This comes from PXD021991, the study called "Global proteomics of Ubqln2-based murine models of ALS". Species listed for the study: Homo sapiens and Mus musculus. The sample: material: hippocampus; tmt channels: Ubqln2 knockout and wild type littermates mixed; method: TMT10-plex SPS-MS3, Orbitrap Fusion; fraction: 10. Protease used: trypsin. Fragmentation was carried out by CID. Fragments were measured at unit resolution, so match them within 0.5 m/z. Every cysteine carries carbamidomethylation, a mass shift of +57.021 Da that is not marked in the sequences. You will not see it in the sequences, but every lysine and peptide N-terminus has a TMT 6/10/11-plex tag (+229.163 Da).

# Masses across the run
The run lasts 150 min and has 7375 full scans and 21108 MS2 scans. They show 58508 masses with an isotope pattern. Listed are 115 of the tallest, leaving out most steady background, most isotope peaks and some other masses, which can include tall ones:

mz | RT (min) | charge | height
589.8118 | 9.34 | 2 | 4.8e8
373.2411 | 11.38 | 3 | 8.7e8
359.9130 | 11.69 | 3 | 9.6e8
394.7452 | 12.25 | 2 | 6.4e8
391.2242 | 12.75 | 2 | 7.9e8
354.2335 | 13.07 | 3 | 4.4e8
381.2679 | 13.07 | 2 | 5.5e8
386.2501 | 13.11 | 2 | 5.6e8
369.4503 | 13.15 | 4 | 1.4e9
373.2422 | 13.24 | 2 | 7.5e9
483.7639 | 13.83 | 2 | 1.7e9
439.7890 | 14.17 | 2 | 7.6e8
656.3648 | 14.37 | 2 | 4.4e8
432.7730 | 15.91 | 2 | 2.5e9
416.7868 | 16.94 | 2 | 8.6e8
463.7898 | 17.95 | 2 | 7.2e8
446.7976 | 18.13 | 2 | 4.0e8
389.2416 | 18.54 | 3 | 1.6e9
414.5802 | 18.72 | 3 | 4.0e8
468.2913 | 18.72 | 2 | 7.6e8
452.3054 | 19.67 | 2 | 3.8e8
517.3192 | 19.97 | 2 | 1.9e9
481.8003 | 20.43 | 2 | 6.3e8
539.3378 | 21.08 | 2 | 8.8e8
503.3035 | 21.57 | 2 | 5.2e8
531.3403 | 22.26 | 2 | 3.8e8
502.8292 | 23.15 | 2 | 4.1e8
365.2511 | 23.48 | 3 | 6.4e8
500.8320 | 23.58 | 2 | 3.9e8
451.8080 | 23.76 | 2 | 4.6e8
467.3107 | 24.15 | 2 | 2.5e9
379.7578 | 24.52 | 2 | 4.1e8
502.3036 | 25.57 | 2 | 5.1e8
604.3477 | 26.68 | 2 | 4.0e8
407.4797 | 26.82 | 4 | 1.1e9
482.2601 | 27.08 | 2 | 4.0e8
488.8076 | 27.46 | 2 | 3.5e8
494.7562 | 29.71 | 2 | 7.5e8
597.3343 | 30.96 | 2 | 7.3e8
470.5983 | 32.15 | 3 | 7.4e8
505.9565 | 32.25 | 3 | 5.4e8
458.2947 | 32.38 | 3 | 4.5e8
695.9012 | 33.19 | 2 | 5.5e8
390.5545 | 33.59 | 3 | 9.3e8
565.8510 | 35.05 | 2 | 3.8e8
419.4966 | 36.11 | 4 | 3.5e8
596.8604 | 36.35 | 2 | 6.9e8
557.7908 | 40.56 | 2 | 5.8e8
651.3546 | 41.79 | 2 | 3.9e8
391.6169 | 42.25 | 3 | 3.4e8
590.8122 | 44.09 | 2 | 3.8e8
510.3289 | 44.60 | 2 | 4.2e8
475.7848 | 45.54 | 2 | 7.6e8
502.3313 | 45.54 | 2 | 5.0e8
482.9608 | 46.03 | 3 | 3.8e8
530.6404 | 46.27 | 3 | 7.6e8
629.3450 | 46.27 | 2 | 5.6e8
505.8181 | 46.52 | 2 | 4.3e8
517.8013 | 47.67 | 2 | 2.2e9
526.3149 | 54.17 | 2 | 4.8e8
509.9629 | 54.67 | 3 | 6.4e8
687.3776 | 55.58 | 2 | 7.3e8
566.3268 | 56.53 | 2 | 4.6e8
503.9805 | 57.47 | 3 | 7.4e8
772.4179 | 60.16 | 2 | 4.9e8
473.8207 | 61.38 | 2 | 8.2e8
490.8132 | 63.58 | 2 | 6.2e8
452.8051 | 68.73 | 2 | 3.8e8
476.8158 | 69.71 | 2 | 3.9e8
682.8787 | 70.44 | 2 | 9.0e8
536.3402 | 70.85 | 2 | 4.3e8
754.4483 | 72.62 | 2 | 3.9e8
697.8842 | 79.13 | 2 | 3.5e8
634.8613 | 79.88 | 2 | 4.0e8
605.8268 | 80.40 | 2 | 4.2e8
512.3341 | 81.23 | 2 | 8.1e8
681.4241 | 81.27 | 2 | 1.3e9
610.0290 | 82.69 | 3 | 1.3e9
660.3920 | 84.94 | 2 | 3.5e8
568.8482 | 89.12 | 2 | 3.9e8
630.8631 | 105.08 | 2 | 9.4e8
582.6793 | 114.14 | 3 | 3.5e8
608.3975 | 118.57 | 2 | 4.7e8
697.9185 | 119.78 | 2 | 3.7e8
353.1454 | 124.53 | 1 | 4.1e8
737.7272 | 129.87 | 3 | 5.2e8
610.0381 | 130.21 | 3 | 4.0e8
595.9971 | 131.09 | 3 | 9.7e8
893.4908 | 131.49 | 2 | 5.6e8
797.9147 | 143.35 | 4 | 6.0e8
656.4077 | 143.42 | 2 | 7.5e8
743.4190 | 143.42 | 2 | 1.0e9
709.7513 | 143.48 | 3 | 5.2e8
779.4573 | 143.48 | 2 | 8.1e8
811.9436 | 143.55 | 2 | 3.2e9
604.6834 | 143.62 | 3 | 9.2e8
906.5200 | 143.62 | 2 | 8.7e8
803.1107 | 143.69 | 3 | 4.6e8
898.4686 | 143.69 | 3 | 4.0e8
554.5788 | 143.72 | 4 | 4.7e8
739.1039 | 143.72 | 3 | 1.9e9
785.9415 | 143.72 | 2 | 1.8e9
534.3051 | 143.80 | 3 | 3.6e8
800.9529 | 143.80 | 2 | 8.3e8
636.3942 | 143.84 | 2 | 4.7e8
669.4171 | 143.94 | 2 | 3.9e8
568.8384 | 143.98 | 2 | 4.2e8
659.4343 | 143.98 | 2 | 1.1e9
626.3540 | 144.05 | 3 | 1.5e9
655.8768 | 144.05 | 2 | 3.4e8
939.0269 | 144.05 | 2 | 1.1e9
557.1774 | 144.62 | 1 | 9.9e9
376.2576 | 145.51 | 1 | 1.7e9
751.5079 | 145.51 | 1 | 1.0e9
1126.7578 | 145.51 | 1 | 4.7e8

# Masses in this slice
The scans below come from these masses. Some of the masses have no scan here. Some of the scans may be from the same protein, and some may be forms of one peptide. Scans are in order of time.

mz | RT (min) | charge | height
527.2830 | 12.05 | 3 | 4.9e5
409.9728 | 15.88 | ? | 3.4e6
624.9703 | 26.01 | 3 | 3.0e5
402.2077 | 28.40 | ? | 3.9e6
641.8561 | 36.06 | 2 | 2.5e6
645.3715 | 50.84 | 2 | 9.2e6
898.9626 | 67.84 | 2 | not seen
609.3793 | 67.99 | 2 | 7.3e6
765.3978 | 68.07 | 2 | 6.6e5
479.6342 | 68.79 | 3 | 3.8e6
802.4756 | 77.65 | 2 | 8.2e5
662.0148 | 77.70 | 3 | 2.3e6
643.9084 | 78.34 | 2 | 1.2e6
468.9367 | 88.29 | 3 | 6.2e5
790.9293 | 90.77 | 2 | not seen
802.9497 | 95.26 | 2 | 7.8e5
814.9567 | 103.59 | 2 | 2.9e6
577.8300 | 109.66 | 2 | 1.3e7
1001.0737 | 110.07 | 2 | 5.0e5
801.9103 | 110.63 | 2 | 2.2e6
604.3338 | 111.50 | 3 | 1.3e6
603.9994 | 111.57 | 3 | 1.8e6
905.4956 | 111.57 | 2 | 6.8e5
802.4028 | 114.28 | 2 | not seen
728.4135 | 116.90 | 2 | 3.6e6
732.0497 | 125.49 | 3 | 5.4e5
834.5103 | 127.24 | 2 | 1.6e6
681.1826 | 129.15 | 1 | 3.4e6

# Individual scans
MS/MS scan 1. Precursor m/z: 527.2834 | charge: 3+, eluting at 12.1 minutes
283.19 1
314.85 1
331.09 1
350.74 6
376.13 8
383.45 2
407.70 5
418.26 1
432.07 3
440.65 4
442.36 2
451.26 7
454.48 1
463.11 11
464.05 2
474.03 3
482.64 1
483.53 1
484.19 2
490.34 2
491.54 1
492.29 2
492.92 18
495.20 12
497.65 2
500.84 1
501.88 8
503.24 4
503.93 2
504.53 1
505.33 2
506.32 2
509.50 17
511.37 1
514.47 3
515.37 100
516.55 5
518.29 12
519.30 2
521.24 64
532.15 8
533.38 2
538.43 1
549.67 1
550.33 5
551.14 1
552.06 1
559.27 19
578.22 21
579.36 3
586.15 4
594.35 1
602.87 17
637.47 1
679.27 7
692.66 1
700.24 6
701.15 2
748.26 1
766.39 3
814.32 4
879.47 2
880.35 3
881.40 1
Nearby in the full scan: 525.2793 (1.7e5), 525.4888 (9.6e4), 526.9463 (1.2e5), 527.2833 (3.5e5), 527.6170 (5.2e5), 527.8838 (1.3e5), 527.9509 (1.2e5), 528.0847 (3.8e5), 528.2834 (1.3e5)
Sequence: SSQPANSTDSK 99%
Annotated peaks: b5++ at 350.74, y1+ at 376.13, b6++ at 407.70, y6++ at 440.65, b7++ at 451.26, y2+ at 463.11, y2+ M+1 at 464.05, b8-H2O++ at 492.92, b8++ at 501.88, prec-H2O+++ at 521.24, b3+ at 532.15, b9++ at 559.27, y3+ at 578.22, y3+ M+1 at 579.36, b10++ at 602.87, y4+ at 679.27, b5+ at 700.24, b5+ M+1 at 701.15, y5+ at 766.39, b6+ at 814.32, y6+ at 880.35, y6+ M+1 at 881.40

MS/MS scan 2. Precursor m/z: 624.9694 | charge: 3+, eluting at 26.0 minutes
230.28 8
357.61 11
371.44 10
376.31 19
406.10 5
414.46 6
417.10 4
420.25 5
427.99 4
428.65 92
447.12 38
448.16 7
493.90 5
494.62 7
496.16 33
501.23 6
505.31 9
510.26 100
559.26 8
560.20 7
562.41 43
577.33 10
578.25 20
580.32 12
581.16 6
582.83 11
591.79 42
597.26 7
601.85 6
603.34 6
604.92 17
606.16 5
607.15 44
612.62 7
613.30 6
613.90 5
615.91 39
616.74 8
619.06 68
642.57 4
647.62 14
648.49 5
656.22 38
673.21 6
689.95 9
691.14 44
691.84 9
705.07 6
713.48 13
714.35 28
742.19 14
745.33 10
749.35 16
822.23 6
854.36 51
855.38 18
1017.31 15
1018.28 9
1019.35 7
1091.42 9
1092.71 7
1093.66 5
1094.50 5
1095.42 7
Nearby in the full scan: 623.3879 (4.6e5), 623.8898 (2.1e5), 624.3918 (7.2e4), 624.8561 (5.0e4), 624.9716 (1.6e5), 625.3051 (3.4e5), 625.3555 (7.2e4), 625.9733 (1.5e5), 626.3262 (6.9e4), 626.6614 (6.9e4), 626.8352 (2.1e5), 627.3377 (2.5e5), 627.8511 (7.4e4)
Sequence: SCQHNYYEDAK 99%
Annotated peaks: b4++ at 371.44, y1+ at 376.31, b5++ at 428.65, y2+ at 447.12, y2+ M+1 at 448.16, b6++ at 510.26, y3+ at 562.41, b7-H2O++ at 582.83, b7++ at 591.79, b3+ at 604.92, prec-H2O+++ at 619.06, b8-NH3++ or b8-H2O++ at 647.62, b8++ at 656.22, y4-H2O+ at 673.21, y9-H2O++ at 689.95, y4+ at 691.14, b9++ at 713.48, b4+ at 742.19, b10++ at 749.35, y5+ at 854.36, y5+ M+1 at 855.38, y6+ at 1017.31, y6+ M+1 at 1018.28

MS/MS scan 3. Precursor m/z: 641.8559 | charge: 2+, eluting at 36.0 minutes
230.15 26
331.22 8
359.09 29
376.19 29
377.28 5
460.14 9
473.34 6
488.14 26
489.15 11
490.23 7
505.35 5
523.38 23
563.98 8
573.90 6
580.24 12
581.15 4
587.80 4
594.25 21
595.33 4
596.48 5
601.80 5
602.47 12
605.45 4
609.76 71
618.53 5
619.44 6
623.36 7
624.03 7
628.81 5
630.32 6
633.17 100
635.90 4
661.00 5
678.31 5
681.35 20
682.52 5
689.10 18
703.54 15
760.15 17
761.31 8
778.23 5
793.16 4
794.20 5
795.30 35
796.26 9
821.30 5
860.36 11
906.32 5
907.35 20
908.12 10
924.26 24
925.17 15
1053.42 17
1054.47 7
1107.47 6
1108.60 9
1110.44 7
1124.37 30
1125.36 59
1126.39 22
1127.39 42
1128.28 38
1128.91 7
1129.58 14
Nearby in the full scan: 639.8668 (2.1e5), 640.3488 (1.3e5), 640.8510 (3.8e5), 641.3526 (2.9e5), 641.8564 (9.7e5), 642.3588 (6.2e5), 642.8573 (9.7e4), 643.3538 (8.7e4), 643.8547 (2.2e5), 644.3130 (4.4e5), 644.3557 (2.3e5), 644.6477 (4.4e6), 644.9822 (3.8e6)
Sequence: EENSAFK 99%
Annotated peaks: a1+ at 331.22, b1+ at 359.09, y1+ at 376.19, y1+ M+1 at 377.28, a2+ at 460.14, b2+ at 488.14, b2+ M+1 at 489.15, y2+ at 523.38, y3+ at 594.25, y3+ M+1 at 595.33, prec-H2O++ at 633.17, y4+ at 681.35, y4+ M+1 at 682.52, b4+ at 689.10, b5+ at 760.15, b5+ M+1 at 761.31, y5-NH3+ at 778.23, y5+ at 795.30, y5+ M+1 at 796.26, y6-H2O+ at 906.32, b6+ at 907.35, y6+ at 924.26, y6+ M+1 at 925.17

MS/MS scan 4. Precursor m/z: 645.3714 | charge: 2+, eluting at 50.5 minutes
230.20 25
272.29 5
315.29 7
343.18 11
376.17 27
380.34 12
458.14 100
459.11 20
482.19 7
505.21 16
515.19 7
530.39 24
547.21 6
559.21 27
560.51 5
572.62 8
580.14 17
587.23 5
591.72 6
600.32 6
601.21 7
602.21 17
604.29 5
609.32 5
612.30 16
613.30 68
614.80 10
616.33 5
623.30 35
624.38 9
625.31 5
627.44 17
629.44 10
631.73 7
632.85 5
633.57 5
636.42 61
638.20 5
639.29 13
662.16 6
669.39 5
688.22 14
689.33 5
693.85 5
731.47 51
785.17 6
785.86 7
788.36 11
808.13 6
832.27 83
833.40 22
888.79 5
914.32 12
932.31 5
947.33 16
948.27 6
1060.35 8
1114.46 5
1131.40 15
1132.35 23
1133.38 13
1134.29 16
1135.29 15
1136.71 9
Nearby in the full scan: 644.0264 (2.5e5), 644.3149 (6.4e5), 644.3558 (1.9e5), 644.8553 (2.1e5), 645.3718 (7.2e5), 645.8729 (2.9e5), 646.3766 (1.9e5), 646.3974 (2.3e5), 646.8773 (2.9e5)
Sequence: LDTPEEK 60%
Annotated peaks: a1+ at 315.29, b1+ at 343.18, y1+ at 376.17, b2+ at 458.14, b2+ M+1 at 459.11, y2+ at 505.21, b3+ at 559.21, y3-H2O+ at 616.33, prec-H2O++ at 636.42, b4-H2O+ at 638.20, y4+ at 731.47, y5+ at 832.27, y5+ M+1 at 833.40, b6+ at 914.32, y6+ at 947.33, y6+ M+1 at 948.27

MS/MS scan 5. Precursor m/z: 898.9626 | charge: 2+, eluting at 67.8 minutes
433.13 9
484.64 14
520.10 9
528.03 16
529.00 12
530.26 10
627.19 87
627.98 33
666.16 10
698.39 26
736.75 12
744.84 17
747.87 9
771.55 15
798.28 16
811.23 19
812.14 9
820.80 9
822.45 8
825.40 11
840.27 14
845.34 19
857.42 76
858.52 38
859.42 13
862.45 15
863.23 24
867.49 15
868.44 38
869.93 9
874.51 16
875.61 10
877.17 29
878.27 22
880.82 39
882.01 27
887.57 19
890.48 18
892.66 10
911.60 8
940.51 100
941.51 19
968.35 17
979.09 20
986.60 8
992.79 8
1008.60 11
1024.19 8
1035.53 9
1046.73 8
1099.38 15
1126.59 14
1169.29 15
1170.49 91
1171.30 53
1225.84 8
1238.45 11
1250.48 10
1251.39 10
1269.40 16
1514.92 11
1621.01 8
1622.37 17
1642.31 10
Sequence: GPQDALEPMTPQQR 90%
Annotated peaks: y4+ at 528.03, b4+ at 627.19, b5+ at 698.39, b6+ at 811.23, b6+ M+1 at 812.14, y7-NH3+ at 840.27, y7+ at 857.42, y7+ M+1 at 858.52, b7+ at 940.51, b7+ M+1 at 941.51, y8-H2O+ at 968.35, y8+ at 986.60, y9+ at 1099.38, y10+ at 1170.49, y10+ M+1 at 1171.30, b10-H2O+ at 1251.39, b10+ at 1269.40

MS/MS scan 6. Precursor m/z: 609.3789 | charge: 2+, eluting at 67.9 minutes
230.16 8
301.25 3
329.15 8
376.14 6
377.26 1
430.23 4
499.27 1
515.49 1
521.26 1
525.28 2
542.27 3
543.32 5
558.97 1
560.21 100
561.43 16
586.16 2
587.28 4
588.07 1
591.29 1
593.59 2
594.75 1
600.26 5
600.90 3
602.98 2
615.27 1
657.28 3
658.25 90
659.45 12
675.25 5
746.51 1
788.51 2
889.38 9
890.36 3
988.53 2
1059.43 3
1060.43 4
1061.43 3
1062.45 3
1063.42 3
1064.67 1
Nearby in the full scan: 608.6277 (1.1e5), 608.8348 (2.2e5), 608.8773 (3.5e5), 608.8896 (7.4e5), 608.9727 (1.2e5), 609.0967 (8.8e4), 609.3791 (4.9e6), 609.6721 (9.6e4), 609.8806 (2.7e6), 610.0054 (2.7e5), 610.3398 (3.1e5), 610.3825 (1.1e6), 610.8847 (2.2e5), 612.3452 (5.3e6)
Sequence: VTLDPSK 99%
Annotated peaks: a1+ at 301.25, b1+ at 329.15, y1+ at 376.14, y1+ M+1 at 377.26, b2+ at 430.23, b3-H2O+ at 525.28, y3-H2O+ at 542.27, b3+ at 543.32, y3+ at 560.21, prec-H2O++ at 600.26, y4-H2O+ at 657.28, b4+ at 658.25, b4+ M+1 at 659.45, y4+ at 675.25, y6+ at 889.38, y6+ M+1 at 890.36

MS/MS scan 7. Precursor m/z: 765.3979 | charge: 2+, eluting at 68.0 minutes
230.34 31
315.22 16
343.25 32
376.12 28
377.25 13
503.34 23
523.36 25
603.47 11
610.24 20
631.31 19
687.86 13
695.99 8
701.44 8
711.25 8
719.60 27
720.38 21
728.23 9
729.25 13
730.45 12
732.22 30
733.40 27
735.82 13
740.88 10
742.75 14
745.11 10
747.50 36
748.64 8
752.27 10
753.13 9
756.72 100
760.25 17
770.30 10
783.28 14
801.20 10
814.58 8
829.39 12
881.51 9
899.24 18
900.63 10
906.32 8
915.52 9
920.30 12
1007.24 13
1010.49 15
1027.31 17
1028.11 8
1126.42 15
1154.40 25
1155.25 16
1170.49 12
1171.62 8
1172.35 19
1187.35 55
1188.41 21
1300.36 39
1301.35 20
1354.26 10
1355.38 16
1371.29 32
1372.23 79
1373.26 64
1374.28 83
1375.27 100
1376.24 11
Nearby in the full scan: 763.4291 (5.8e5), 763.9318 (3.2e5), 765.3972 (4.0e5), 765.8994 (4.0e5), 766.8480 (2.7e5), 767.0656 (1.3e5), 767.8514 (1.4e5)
Sequence: LCQECSFK 99%
Annotated peaks: a1+ at 315.22, b1+ at 343.25, y1+ at 376.12, b2+ at 503.34, y2+ at 523.36, y3+ at 610.24, b3+ at 631.31, y4-H2O+ at 752.27, prec-H2O++ at 756.72, b4+ at 760.25, y4+ at 770.30, y5+ at 899.24, b5+ at 920.30, b6+ at 1007.24, y6+ at 1027.31, b7+ at 1154.40, b7+ M+1 at 1155.25, y7-NH3+ at 1170.49, y7-NH3+ M+1 at 1171.62, y7+ at 1187.35, y7+ M+1 at 1188.41

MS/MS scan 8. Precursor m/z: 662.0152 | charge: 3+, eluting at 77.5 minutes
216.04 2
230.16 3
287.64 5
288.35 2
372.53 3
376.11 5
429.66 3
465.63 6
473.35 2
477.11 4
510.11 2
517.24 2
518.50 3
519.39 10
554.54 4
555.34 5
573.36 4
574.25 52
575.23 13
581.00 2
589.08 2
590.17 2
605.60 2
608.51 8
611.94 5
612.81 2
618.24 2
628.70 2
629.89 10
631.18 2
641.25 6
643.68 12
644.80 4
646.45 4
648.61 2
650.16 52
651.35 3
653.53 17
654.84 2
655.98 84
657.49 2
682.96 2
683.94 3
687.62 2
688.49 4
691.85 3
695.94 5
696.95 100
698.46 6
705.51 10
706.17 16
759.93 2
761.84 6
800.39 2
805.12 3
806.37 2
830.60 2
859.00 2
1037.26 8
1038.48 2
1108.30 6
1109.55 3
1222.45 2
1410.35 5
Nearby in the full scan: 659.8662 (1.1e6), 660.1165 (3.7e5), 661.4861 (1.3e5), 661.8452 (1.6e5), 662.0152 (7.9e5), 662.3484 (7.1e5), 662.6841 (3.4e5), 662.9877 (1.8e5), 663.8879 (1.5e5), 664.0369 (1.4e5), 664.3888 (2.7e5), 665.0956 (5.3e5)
Sequence: STVEDFEANTSPTK 99%
Annotated peaks: y3++ at 287.64, y1+ at 376.11, y2+ at 477.11, b3+ at 517.24, b7++ at 519.39, b8++ at 554.54, y3+ at 574.25, y3+ M+1 at 575.23, b10-H2O++ or b10-NH3++ at 653.53, prec-H2O+++ at 655.98, b11-H2O++ at 696.95, b11++ at 706.17, b7+ at 1037.26, b8+ at 1108.30, b9+ at 1222.45, b11+ at 1410.35

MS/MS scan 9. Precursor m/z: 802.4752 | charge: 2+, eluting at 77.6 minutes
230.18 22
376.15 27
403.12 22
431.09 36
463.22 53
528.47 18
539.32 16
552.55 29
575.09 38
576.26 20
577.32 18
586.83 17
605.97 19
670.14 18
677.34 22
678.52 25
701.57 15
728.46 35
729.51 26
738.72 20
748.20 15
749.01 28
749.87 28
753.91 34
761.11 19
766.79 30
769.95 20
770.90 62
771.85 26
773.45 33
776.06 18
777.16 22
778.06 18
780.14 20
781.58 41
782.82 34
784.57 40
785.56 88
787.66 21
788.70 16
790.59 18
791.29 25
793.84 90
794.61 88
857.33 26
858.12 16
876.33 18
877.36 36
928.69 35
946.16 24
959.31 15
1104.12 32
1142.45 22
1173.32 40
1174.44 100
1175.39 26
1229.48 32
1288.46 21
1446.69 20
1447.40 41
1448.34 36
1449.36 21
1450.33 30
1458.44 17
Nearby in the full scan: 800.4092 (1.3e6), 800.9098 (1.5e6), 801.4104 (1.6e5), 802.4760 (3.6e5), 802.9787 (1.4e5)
Sequence: SNPSIQATLSK 99%
Annotated peaks: y1+ at 376.15, a2+ at 403.12, b2+ at 431.09, y2+ at 463.22, y4+ at 677.34, b5+ at 728.46, y5+ at 748.20, y6+ at 876.33, y9+ at 1173.32

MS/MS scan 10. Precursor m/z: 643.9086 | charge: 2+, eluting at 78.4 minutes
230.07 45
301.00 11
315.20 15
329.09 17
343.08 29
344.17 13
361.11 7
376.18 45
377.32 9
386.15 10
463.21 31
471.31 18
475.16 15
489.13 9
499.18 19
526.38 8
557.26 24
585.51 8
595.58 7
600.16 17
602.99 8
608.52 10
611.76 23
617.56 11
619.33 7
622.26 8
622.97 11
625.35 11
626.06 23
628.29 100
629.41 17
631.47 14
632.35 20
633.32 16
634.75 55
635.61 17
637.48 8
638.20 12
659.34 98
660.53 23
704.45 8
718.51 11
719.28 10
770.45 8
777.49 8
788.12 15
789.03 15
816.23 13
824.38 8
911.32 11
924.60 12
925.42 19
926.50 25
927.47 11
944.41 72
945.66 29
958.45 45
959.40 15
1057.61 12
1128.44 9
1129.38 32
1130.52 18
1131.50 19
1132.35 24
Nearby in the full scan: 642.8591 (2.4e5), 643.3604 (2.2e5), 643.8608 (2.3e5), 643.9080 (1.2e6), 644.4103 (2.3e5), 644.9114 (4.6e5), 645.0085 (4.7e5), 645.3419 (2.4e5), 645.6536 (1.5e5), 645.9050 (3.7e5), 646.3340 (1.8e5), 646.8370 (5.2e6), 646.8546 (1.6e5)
Sequence: VGLEPVSK 98%
Annotated peaks: b1+ at 329.09, y1+ at 376.18, y1+ M+1 at 377.32, b2+ at 386.15, y2+ at 463.21, a3+ at 471.31, b3+ at 499.18, b4+ at 628.29, b4+ M+1 at 629.41, prec-H2O++ at 634.75, y4+ at 659.34, y4+ M+1 at 660.53, y5-H2O+ at 770.45, b6+ at 824.38, b7+ at 911.32, y7+ at 958.45, y7+ M+1 at 959.40

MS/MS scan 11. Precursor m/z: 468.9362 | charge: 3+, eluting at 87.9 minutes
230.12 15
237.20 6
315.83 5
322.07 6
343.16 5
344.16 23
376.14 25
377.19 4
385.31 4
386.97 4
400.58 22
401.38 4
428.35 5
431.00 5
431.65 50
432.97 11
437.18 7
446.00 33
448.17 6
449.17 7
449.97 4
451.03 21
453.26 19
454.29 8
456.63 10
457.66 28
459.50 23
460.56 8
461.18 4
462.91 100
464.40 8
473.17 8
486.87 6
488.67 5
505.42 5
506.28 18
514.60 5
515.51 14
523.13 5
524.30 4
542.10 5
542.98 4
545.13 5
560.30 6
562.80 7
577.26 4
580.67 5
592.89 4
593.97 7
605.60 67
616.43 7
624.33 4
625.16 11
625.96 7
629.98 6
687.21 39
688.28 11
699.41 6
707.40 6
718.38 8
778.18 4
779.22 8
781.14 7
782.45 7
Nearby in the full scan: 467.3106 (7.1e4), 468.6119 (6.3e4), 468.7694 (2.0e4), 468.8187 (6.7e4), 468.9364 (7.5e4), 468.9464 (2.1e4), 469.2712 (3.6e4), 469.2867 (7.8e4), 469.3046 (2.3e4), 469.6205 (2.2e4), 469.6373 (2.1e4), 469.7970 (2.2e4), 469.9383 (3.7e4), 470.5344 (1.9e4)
Sequence: LYVIGGNHFR 95%
Annotated peaks: y3++ or y6+++ at 230.12, y2+ at 322.07, b1+ at 343.16, y6++ at 344.16, y7++ at 400.58, prec-H2O+++ at 462.91, b2+ at 506.28, b3+ at 605.60, y6+ at 687.21, y6+ M+1 at 688.28, b4+ at 718.38

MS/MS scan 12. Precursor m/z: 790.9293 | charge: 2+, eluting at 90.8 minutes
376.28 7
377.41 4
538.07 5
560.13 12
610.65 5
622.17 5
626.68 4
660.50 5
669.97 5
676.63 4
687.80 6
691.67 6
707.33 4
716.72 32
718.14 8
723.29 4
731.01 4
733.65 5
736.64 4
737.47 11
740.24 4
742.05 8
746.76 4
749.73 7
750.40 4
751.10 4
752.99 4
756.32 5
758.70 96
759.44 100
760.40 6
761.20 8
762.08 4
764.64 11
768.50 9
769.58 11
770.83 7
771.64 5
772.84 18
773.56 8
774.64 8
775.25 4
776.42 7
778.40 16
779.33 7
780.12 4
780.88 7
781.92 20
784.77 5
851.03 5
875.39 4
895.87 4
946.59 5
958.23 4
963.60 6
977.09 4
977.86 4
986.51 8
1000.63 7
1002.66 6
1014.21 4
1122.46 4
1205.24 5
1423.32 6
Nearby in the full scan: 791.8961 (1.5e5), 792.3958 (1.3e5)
Sequence: no peptide assigned

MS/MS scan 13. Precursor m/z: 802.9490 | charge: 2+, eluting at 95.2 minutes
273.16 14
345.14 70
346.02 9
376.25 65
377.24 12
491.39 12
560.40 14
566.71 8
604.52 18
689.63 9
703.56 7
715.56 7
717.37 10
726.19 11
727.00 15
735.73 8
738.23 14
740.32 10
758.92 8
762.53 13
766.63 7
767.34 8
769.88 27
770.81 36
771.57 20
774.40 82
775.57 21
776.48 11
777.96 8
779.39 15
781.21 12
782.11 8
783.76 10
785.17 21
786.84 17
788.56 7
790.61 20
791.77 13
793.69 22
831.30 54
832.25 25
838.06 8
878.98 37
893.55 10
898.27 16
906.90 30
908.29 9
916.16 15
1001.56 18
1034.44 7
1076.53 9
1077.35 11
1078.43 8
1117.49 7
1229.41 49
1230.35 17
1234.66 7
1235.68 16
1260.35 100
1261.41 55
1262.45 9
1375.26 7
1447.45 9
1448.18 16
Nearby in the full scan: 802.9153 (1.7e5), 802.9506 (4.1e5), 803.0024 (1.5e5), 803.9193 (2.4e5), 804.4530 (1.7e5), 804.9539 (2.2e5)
Sequence: N[+0.9840]GSQVDAVLDK 90%
Annotated peaks: b1+ at 345.14, y1+ at 376.25, y1+ M+1 at 377.24, y2+ at 491.39, y3+ at 604.52, y4+ at 703.56, y5+ at 774.40, y5+ M+1 at 775.57, prec-H2O++ at 793.69, b6+ at 831.30, b6+ M+1 at 832.25, b8+ at 1001.56, b10+ at 1229.41, b10+ M+1 at 1230.35, y10+ at 1260.35, y10+ M+1 at 1261.41

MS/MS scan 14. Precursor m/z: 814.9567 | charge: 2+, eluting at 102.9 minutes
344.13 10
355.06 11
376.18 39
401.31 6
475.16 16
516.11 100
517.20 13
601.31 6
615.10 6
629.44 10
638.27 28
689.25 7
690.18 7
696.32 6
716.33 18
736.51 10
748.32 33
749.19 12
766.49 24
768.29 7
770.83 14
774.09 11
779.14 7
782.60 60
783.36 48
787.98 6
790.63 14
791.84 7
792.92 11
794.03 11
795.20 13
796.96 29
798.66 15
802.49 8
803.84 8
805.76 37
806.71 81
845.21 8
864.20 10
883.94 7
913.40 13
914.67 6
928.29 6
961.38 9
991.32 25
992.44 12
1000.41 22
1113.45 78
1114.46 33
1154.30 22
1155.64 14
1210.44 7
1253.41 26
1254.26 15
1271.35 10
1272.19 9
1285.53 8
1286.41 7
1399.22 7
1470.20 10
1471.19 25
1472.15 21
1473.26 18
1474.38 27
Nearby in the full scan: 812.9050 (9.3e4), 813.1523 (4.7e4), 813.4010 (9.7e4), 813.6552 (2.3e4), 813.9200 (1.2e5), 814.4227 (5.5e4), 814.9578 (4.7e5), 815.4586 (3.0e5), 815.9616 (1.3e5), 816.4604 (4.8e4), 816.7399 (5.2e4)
Sequence: NGDLSFQYVK 99%
Annotated peaks: b1+ at 344.13, y1+ at 376.18, y2+ at 475.16, b3+ at 516.11, b3+ M+1 at 517.20, a4+ at 601.31, y3+ at 638.27, b5+ at 716.33, y4-H2O+ at 748.32, y4-H2O+ M+1 at 749.19, prec-H2O++ at 805.76, prec-NH3++ at 806.71, b6-H2O+ at 845.21, y5+ at 913.40, b7+ at 991.32, b7+ M+1 at 992.44, y6+ at 1000.41, y7+ at 1113.45, y7+ M+1 at 1114.46, b8+ at 1154.30, y8-H2O+ at 1210.44, b9+ at 1253.41, b9+ M+1 at 1254.26, y9+ at 1285.53, y9+ M+1 at 1286.41

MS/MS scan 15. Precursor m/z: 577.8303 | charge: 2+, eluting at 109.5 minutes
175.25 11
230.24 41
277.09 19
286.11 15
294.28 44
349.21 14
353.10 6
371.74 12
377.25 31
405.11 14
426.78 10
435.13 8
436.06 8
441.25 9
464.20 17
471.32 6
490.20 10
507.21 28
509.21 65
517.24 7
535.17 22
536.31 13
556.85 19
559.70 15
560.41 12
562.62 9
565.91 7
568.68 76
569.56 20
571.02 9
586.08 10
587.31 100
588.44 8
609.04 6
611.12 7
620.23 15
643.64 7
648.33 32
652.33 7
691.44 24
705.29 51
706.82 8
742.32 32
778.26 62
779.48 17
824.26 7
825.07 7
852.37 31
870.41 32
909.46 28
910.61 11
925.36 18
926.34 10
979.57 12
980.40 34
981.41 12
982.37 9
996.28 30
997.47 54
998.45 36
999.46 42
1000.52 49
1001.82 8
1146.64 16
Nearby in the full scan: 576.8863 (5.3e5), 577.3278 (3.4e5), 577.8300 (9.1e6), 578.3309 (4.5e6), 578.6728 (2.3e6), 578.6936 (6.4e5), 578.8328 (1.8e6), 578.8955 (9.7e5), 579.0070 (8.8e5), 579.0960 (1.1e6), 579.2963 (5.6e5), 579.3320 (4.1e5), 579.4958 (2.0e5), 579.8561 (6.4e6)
Sequence: FSALGFGAR 99%
Annotated peaks: y3-NH3+ at 286.11, a1+ at 349.21, b1+ at 377.25, a2+ at 436.06, b2+ at 464.20, y5-NH3+ at 490.20, y5+ or a3+ at 507.21, b3-H2O+ at 517.24, b3+ at 535.17, prec-H2O++ at 568.68, y6+ at 620.23, b4+ at 648.33, y7+ at 691.44, b5+ at 705.29, y8+ at 778.26, b6+ at 852.37, b7+ at 909.46, b7+ M+1 at 910.61, b8+ at 980.40, b8+ M+1 at 981.41

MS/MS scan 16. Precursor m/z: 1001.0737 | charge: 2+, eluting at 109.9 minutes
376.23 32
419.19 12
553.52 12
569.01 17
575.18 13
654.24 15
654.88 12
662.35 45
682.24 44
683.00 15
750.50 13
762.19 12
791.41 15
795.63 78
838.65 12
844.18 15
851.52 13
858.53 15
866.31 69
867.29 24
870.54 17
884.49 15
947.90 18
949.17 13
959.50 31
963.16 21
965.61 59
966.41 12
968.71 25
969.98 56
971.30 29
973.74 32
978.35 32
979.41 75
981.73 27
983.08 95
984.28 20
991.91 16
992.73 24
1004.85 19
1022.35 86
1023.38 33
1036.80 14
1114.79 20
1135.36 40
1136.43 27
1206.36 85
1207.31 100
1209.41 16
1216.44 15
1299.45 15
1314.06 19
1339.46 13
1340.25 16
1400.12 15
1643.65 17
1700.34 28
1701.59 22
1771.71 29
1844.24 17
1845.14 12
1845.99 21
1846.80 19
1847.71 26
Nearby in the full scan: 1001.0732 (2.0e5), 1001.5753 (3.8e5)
Sequence: AGPNLIAIGSSESAQK 99%
Annotated peaks: y1+ at 376.23, b4+ at 569.01, y3+ at 575.18, a5+ at 654.24, y4+ at 662.35, b5+ at 682.24, y5+ at 791.41, b6+ at 795.63, b7+ at 866.31, b7+ M+1 at 867.29, y7+ at 965.61, b8+ at 979.41, prec-H2O++ at 991.91, prec-NH3++ at 992.73, y8+ at 1022.35, y8+ M+1 at 1023.38, y9+ at 1135.36, y9+ M+1 at 1136.43, y10+ at 1206.36, b12+ at 1339.46, y14+ at 1643.65

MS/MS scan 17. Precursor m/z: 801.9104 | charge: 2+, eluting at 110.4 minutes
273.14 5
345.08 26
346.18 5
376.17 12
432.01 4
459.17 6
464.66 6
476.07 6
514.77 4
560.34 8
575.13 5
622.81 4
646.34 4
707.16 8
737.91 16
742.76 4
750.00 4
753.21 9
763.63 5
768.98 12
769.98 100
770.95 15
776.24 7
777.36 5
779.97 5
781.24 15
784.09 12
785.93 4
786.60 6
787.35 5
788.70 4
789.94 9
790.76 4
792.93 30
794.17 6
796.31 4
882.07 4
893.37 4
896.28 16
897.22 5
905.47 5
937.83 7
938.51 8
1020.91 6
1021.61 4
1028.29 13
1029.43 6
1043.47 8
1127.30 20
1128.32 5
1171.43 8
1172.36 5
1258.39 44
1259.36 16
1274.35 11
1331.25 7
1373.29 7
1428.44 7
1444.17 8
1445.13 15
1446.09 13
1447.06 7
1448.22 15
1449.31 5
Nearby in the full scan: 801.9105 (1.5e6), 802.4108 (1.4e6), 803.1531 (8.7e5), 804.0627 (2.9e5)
Sequence: DSQFSYAVFGPR 99%
Annotated peaks: b1+ at 345.08, b2+ at 432.01, y4-NH3+ at 459.17, y4+ at 476.07, y5+ at 575.13, y6+ at 646.34, b4+ at 707.16, b5-H2O+ at 776.24, prec-H2O++ at 792.93, y8+ at 896.28, y8+ M+1 at 897.22, b7+ at 1028.29, b7+ M+1 at 1029.43, y9+ at 1043.47, b8+ at 1127.30, b8+ M+1 at 1128.32, y10+ at 1171.43, y10+ M+1 at 1172.36, y11+ at 1258.39, y11+ M+1 at 1259.36, b9+ at 1274.35, b11+ at 1428.44

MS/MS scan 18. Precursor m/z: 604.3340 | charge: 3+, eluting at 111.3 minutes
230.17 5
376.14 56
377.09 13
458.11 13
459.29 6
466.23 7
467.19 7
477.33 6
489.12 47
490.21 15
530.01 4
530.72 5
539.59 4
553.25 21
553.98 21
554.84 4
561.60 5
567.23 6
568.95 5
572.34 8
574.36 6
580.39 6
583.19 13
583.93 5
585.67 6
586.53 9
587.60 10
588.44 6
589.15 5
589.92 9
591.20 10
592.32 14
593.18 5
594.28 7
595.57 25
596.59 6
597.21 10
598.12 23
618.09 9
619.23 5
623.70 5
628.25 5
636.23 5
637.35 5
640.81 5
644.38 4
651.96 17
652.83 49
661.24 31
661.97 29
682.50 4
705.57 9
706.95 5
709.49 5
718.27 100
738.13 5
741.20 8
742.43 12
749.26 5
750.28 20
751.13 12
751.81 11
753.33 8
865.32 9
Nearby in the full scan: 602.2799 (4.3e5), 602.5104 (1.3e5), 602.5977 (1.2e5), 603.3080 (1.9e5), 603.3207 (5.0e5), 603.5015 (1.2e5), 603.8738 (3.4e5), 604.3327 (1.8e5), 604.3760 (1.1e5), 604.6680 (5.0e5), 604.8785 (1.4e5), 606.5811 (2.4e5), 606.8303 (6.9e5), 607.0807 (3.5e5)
Sequence: LYMNPGAESELK via the M+1 peak 99%
Annotated peaks: y1+ at 376.14, y1+ M+1 at 377.09, y2+ at 489.12, y2+ M+1 at 490.21, b8++ at 553.25, y9++ or b9-H2O++ at 587.60, prec-H2O+++ at 598.12, y3+ at 618.09, y10++ at 652.83, b10++ at 661.24, b11++ at 718.27

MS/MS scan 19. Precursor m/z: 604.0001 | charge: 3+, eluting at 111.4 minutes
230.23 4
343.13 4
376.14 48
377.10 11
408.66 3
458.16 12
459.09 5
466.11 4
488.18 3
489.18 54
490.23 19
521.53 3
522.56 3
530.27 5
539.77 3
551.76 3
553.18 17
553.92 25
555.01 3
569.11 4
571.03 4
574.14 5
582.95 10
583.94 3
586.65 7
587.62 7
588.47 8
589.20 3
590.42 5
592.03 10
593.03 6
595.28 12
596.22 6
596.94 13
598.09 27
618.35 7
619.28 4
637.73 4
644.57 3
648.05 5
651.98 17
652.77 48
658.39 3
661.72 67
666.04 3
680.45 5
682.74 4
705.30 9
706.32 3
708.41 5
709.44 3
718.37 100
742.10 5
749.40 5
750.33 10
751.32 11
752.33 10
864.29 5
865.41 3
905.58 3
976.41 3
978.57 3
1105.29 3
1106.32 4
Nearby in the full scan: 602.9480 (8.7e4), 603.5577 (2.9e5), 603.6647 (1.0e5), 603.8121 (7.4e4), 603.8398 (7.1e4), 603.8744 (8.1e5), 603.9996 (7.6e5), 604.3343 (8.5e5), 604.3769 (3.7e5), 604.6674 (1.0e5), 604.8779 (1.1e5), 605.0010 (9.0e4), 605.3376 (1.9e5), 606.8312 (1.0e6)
Sequence: LYMNPGAESELK 99%
Annotated peaks: b1+ at 343.13, y1+ at 376.14, y1+ M+1 at 377.10, b2-H2O+ at 488.18, y2+ at 489.18, y2+ M+1 at 490.23, y8++ at 530.27, b8++ at 553.18, b9++ at 596.94, prec-H2O+++ at 598.09, y3+ at 618.35, y10++ at 652.77, b10++ at 661.72, y4+ at 705.30, y4+ M+1 at 706.32, b4+ at 751.32, b7+ at 976.41

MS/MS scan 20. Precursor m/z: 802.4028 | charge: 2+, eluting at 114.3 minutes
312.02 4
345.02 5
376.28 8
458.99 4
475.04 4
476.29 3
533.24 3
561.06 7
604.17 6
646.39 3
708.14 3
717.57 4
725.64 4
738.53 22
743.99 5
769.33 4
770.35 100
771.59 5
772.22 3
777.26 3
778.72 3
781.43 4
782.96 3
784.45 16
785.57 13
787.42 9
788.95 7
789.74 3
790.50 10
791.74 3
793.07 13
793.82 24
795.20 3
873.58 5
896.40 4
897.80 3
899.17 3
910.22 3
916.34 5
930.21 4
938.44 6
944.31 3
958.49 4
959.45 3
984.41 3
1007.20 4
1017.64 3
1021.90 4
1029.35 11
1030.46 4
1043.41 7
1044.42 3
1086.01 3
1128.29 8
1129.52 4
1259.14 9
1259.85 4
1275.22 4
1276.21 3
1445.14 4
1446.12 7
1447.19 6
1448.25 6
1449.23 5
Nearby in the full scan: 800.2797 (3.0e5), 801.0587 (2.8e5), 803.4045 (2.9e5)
Compared with scan 17, this peptide measures about 0.98 Da heavier. The peaks in common include scan 17's b1+, y8+ and y9+.
Sequence: DSQ[+0.9840]FSYAVFGPR 95%
Annotated peaks: y3-NH3+ at 312.02, b1+ at 345.02, y4-NH3+ at 458.99, a3+ at 533.24, b3+ at 561.06, b4+ at 708.14, b5-H2O+ at 777.26, prec-H2O++ at 793.07, b5+ at 795.20, y8+ at 896.40, b7+ at 1029.35, b7+ M+1 at 1030.46, y9+ at 1043.41, y9+ M+1 at 1044.42, b8+ at 1128.29, y11+ at 1259.14

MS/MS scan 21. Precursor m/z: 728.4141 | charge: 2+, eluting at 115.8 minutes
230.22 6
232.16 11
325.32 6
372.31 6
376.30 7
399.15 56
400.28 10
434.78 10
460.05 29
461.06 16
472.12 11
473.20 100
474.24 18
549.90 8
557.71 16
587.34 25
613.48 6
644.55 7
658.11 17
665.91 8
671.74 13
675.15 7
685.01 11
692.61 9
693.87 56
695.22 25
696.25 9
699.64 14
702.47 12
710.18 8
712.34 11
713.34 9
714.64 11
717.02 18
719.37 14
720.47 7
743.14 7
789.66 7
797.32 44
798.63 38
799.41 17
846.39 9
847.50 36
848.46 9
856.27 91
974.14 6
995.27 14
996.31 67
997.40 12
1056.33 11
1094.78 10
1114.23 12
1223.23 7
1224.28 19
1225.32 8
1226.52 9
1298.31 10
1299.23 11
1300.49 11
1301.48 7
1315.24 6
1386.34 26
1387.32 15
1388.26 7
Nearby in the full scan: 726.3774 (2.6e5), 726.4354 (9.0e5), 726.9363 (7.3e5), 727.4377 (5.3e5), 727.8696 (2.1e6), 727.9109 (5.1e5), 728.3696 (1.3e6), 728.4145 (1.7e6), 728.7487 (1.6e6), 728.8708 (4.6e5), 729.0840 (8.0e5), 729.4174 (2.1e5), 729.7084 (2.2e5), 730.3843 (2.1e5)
Sequence: no peptide assigned

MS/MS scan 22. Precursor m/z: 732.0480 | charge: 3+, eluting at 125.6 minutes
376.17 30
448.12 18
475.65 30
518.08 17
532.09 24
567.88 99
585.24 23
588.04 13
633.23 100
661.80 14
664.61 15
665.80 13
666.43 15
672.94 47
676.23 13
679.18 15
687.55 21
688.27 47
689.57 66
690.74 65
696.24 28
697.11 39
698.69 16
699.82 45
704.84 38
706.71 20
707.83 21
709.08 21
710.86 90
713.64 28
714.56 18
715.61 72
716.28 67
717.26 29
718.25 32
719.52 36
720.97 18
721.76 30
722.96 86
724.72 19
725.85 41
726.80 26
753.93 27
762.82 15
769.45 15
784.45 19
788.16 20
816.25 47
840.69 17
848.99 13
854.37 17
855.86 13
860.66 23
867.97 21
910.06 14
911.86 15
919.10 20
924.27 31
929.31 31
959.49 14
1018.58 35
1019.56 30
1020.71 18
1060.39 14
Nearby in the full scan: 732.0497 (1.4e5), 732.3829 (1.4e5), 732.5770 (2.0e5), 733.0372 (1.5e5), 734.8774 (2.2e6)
Sequence: none found

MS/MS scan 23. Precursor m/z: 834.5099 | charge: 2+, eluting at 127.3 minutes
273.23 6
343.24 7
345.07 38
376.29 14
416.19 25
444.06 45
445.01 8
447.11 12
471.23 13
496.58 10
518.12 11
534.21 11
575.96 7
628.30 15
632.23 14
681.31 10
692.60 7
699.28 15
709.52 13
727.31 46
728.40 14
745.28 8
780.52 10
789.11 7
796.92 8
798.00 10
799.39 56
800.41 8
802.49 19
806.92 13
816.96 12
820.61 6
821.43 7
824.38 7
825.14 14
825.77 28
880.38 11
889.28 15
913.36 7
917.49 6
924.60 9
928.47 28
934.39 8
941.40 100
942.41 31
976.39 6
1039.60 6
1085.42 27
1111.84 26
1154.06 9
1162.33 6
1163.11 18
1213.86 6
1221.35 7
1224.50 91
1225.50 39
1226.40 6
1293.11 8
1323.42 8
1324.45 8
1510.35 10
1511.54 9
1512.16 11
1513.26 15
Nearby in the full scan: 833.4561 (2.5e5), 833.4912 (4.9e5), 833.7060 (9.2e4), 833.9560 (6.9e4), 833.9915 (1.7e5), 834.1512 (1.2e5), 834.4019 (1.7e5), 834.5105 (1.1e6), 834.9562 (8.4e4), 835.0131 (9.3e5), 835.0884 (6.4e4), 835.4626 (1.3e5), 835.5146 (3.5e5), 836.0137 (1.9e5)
Sequence: DVPSVPVLNAAK 99%
Annotated peaks: b1+ at 345.07, y1+ at 376.29, a2+ at 416.19, b2+ at 444.06, b2+ M+1 at 445.01, y2+ at 447.11, y7++ at 471.23, y3+ at 518.12, b4+ at 628.30, y4+ at 632.23, a5+ at 699.28, b5+ at 727.31, b5+ M+1 at 728.40, y5+ at 745.28, b6+ at 824.38, y7+ at 941.40, y7+ M+1 at 942.41, b10+ at 1221.35, y10+ at 1224.50, y10+ M+1 at 1225.50

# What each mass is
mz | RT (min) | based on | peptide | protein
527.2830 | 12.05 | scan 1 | SSQPANSTDSK | Shank2
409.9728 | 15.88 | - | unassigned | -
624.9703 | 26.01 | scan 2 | SCQHNYYEDAK | Kcnt2
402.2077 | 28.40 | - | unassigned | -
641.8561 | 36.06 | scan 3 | EENSAFK | Kcnt2
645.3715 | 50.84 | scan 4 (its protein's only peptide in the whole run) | LDTPEEK (uncertain) | Tp53bp1, if the peptide is right (rests on one peptide)
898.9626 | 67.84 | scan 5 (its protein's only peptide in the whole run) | GPQDALEPMTPQQR | Zfr2 (rests on one peptide)
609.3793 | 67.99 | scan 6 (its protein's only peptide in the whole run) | VTLDPSK | Mark4 (or a close relative) (rests on one peptide)
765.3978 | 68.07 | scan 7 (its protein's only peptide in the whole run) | LCQECSFK | Fra10ac1 (rests on one peptide)
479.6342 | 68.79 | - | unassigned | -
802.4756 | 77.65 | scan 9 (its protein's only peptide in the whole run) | SNPSIQATLSK | Crtc3 (rests on one peptide)
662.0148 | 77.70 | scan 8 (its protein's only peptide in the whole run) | STVEDFEANTSPTK | Fam171b (rests on one peptide)
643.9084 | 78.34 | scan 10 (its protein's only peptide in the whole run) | VGLEPVSK | Alkbh1 (rests on one peptide)
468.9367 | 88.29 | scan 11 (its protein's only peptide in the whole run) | LYVIGGNHFR | Klhl9 (or a close relative) (rests on one peptide)
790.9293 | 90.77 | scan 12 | unassigned | -
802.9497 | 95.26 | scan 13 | N[+0.9840]GSQVDAVLDK | Vps13c
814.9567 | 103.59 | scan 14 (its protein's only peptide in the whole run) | NGDLSFQYVK | Gnpda1 (rests on one peptide)
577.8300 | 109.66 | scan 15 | FSALGFGAR | Cpne7
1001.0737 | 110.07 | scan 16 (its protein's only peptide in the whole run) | AGPNLIAIGSSESAQK | Ddah1 (rests on one peptide)
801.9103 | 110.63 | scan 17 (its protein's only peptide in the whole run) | DSQFSYAVFGPR | Igsf8 (rests on one peptide)
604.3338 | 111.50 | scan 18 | LYMNPGAESELK via the M+1 peak | Vps13c
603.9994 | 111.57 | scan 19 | LYMNPGAESELK | Vps13c
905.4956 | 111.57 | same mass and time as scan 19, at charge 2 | LYMNPGAESELK | Vps13c
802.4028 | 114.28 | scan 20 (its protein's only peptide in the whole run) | DSQ[+0.9840]FSYAVFGPR | Igsf8 (rests on one peptide)
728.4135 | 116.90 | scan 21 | unassigned | -
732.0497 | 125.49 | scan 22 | unassigned | -
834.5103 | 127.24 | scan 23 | DVPSVPVLNAAK | Camsap2
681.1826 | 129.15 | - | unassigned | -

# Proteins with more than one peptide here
- Scans 2 and 3: 2 peptides of Potassium channel subfamily T member 2 (Kcnt2, D3Z649). These scans cover residues 558-564 and 702-712 of its 1135 residues.
- Scans 13, 18 and 19: 2 peptides of Intermembrane lipid transfer protein VPS13C (Vps13c, Q8BX70). These scans cover residues 305-316 and 2032-2042 of its 3748 residues.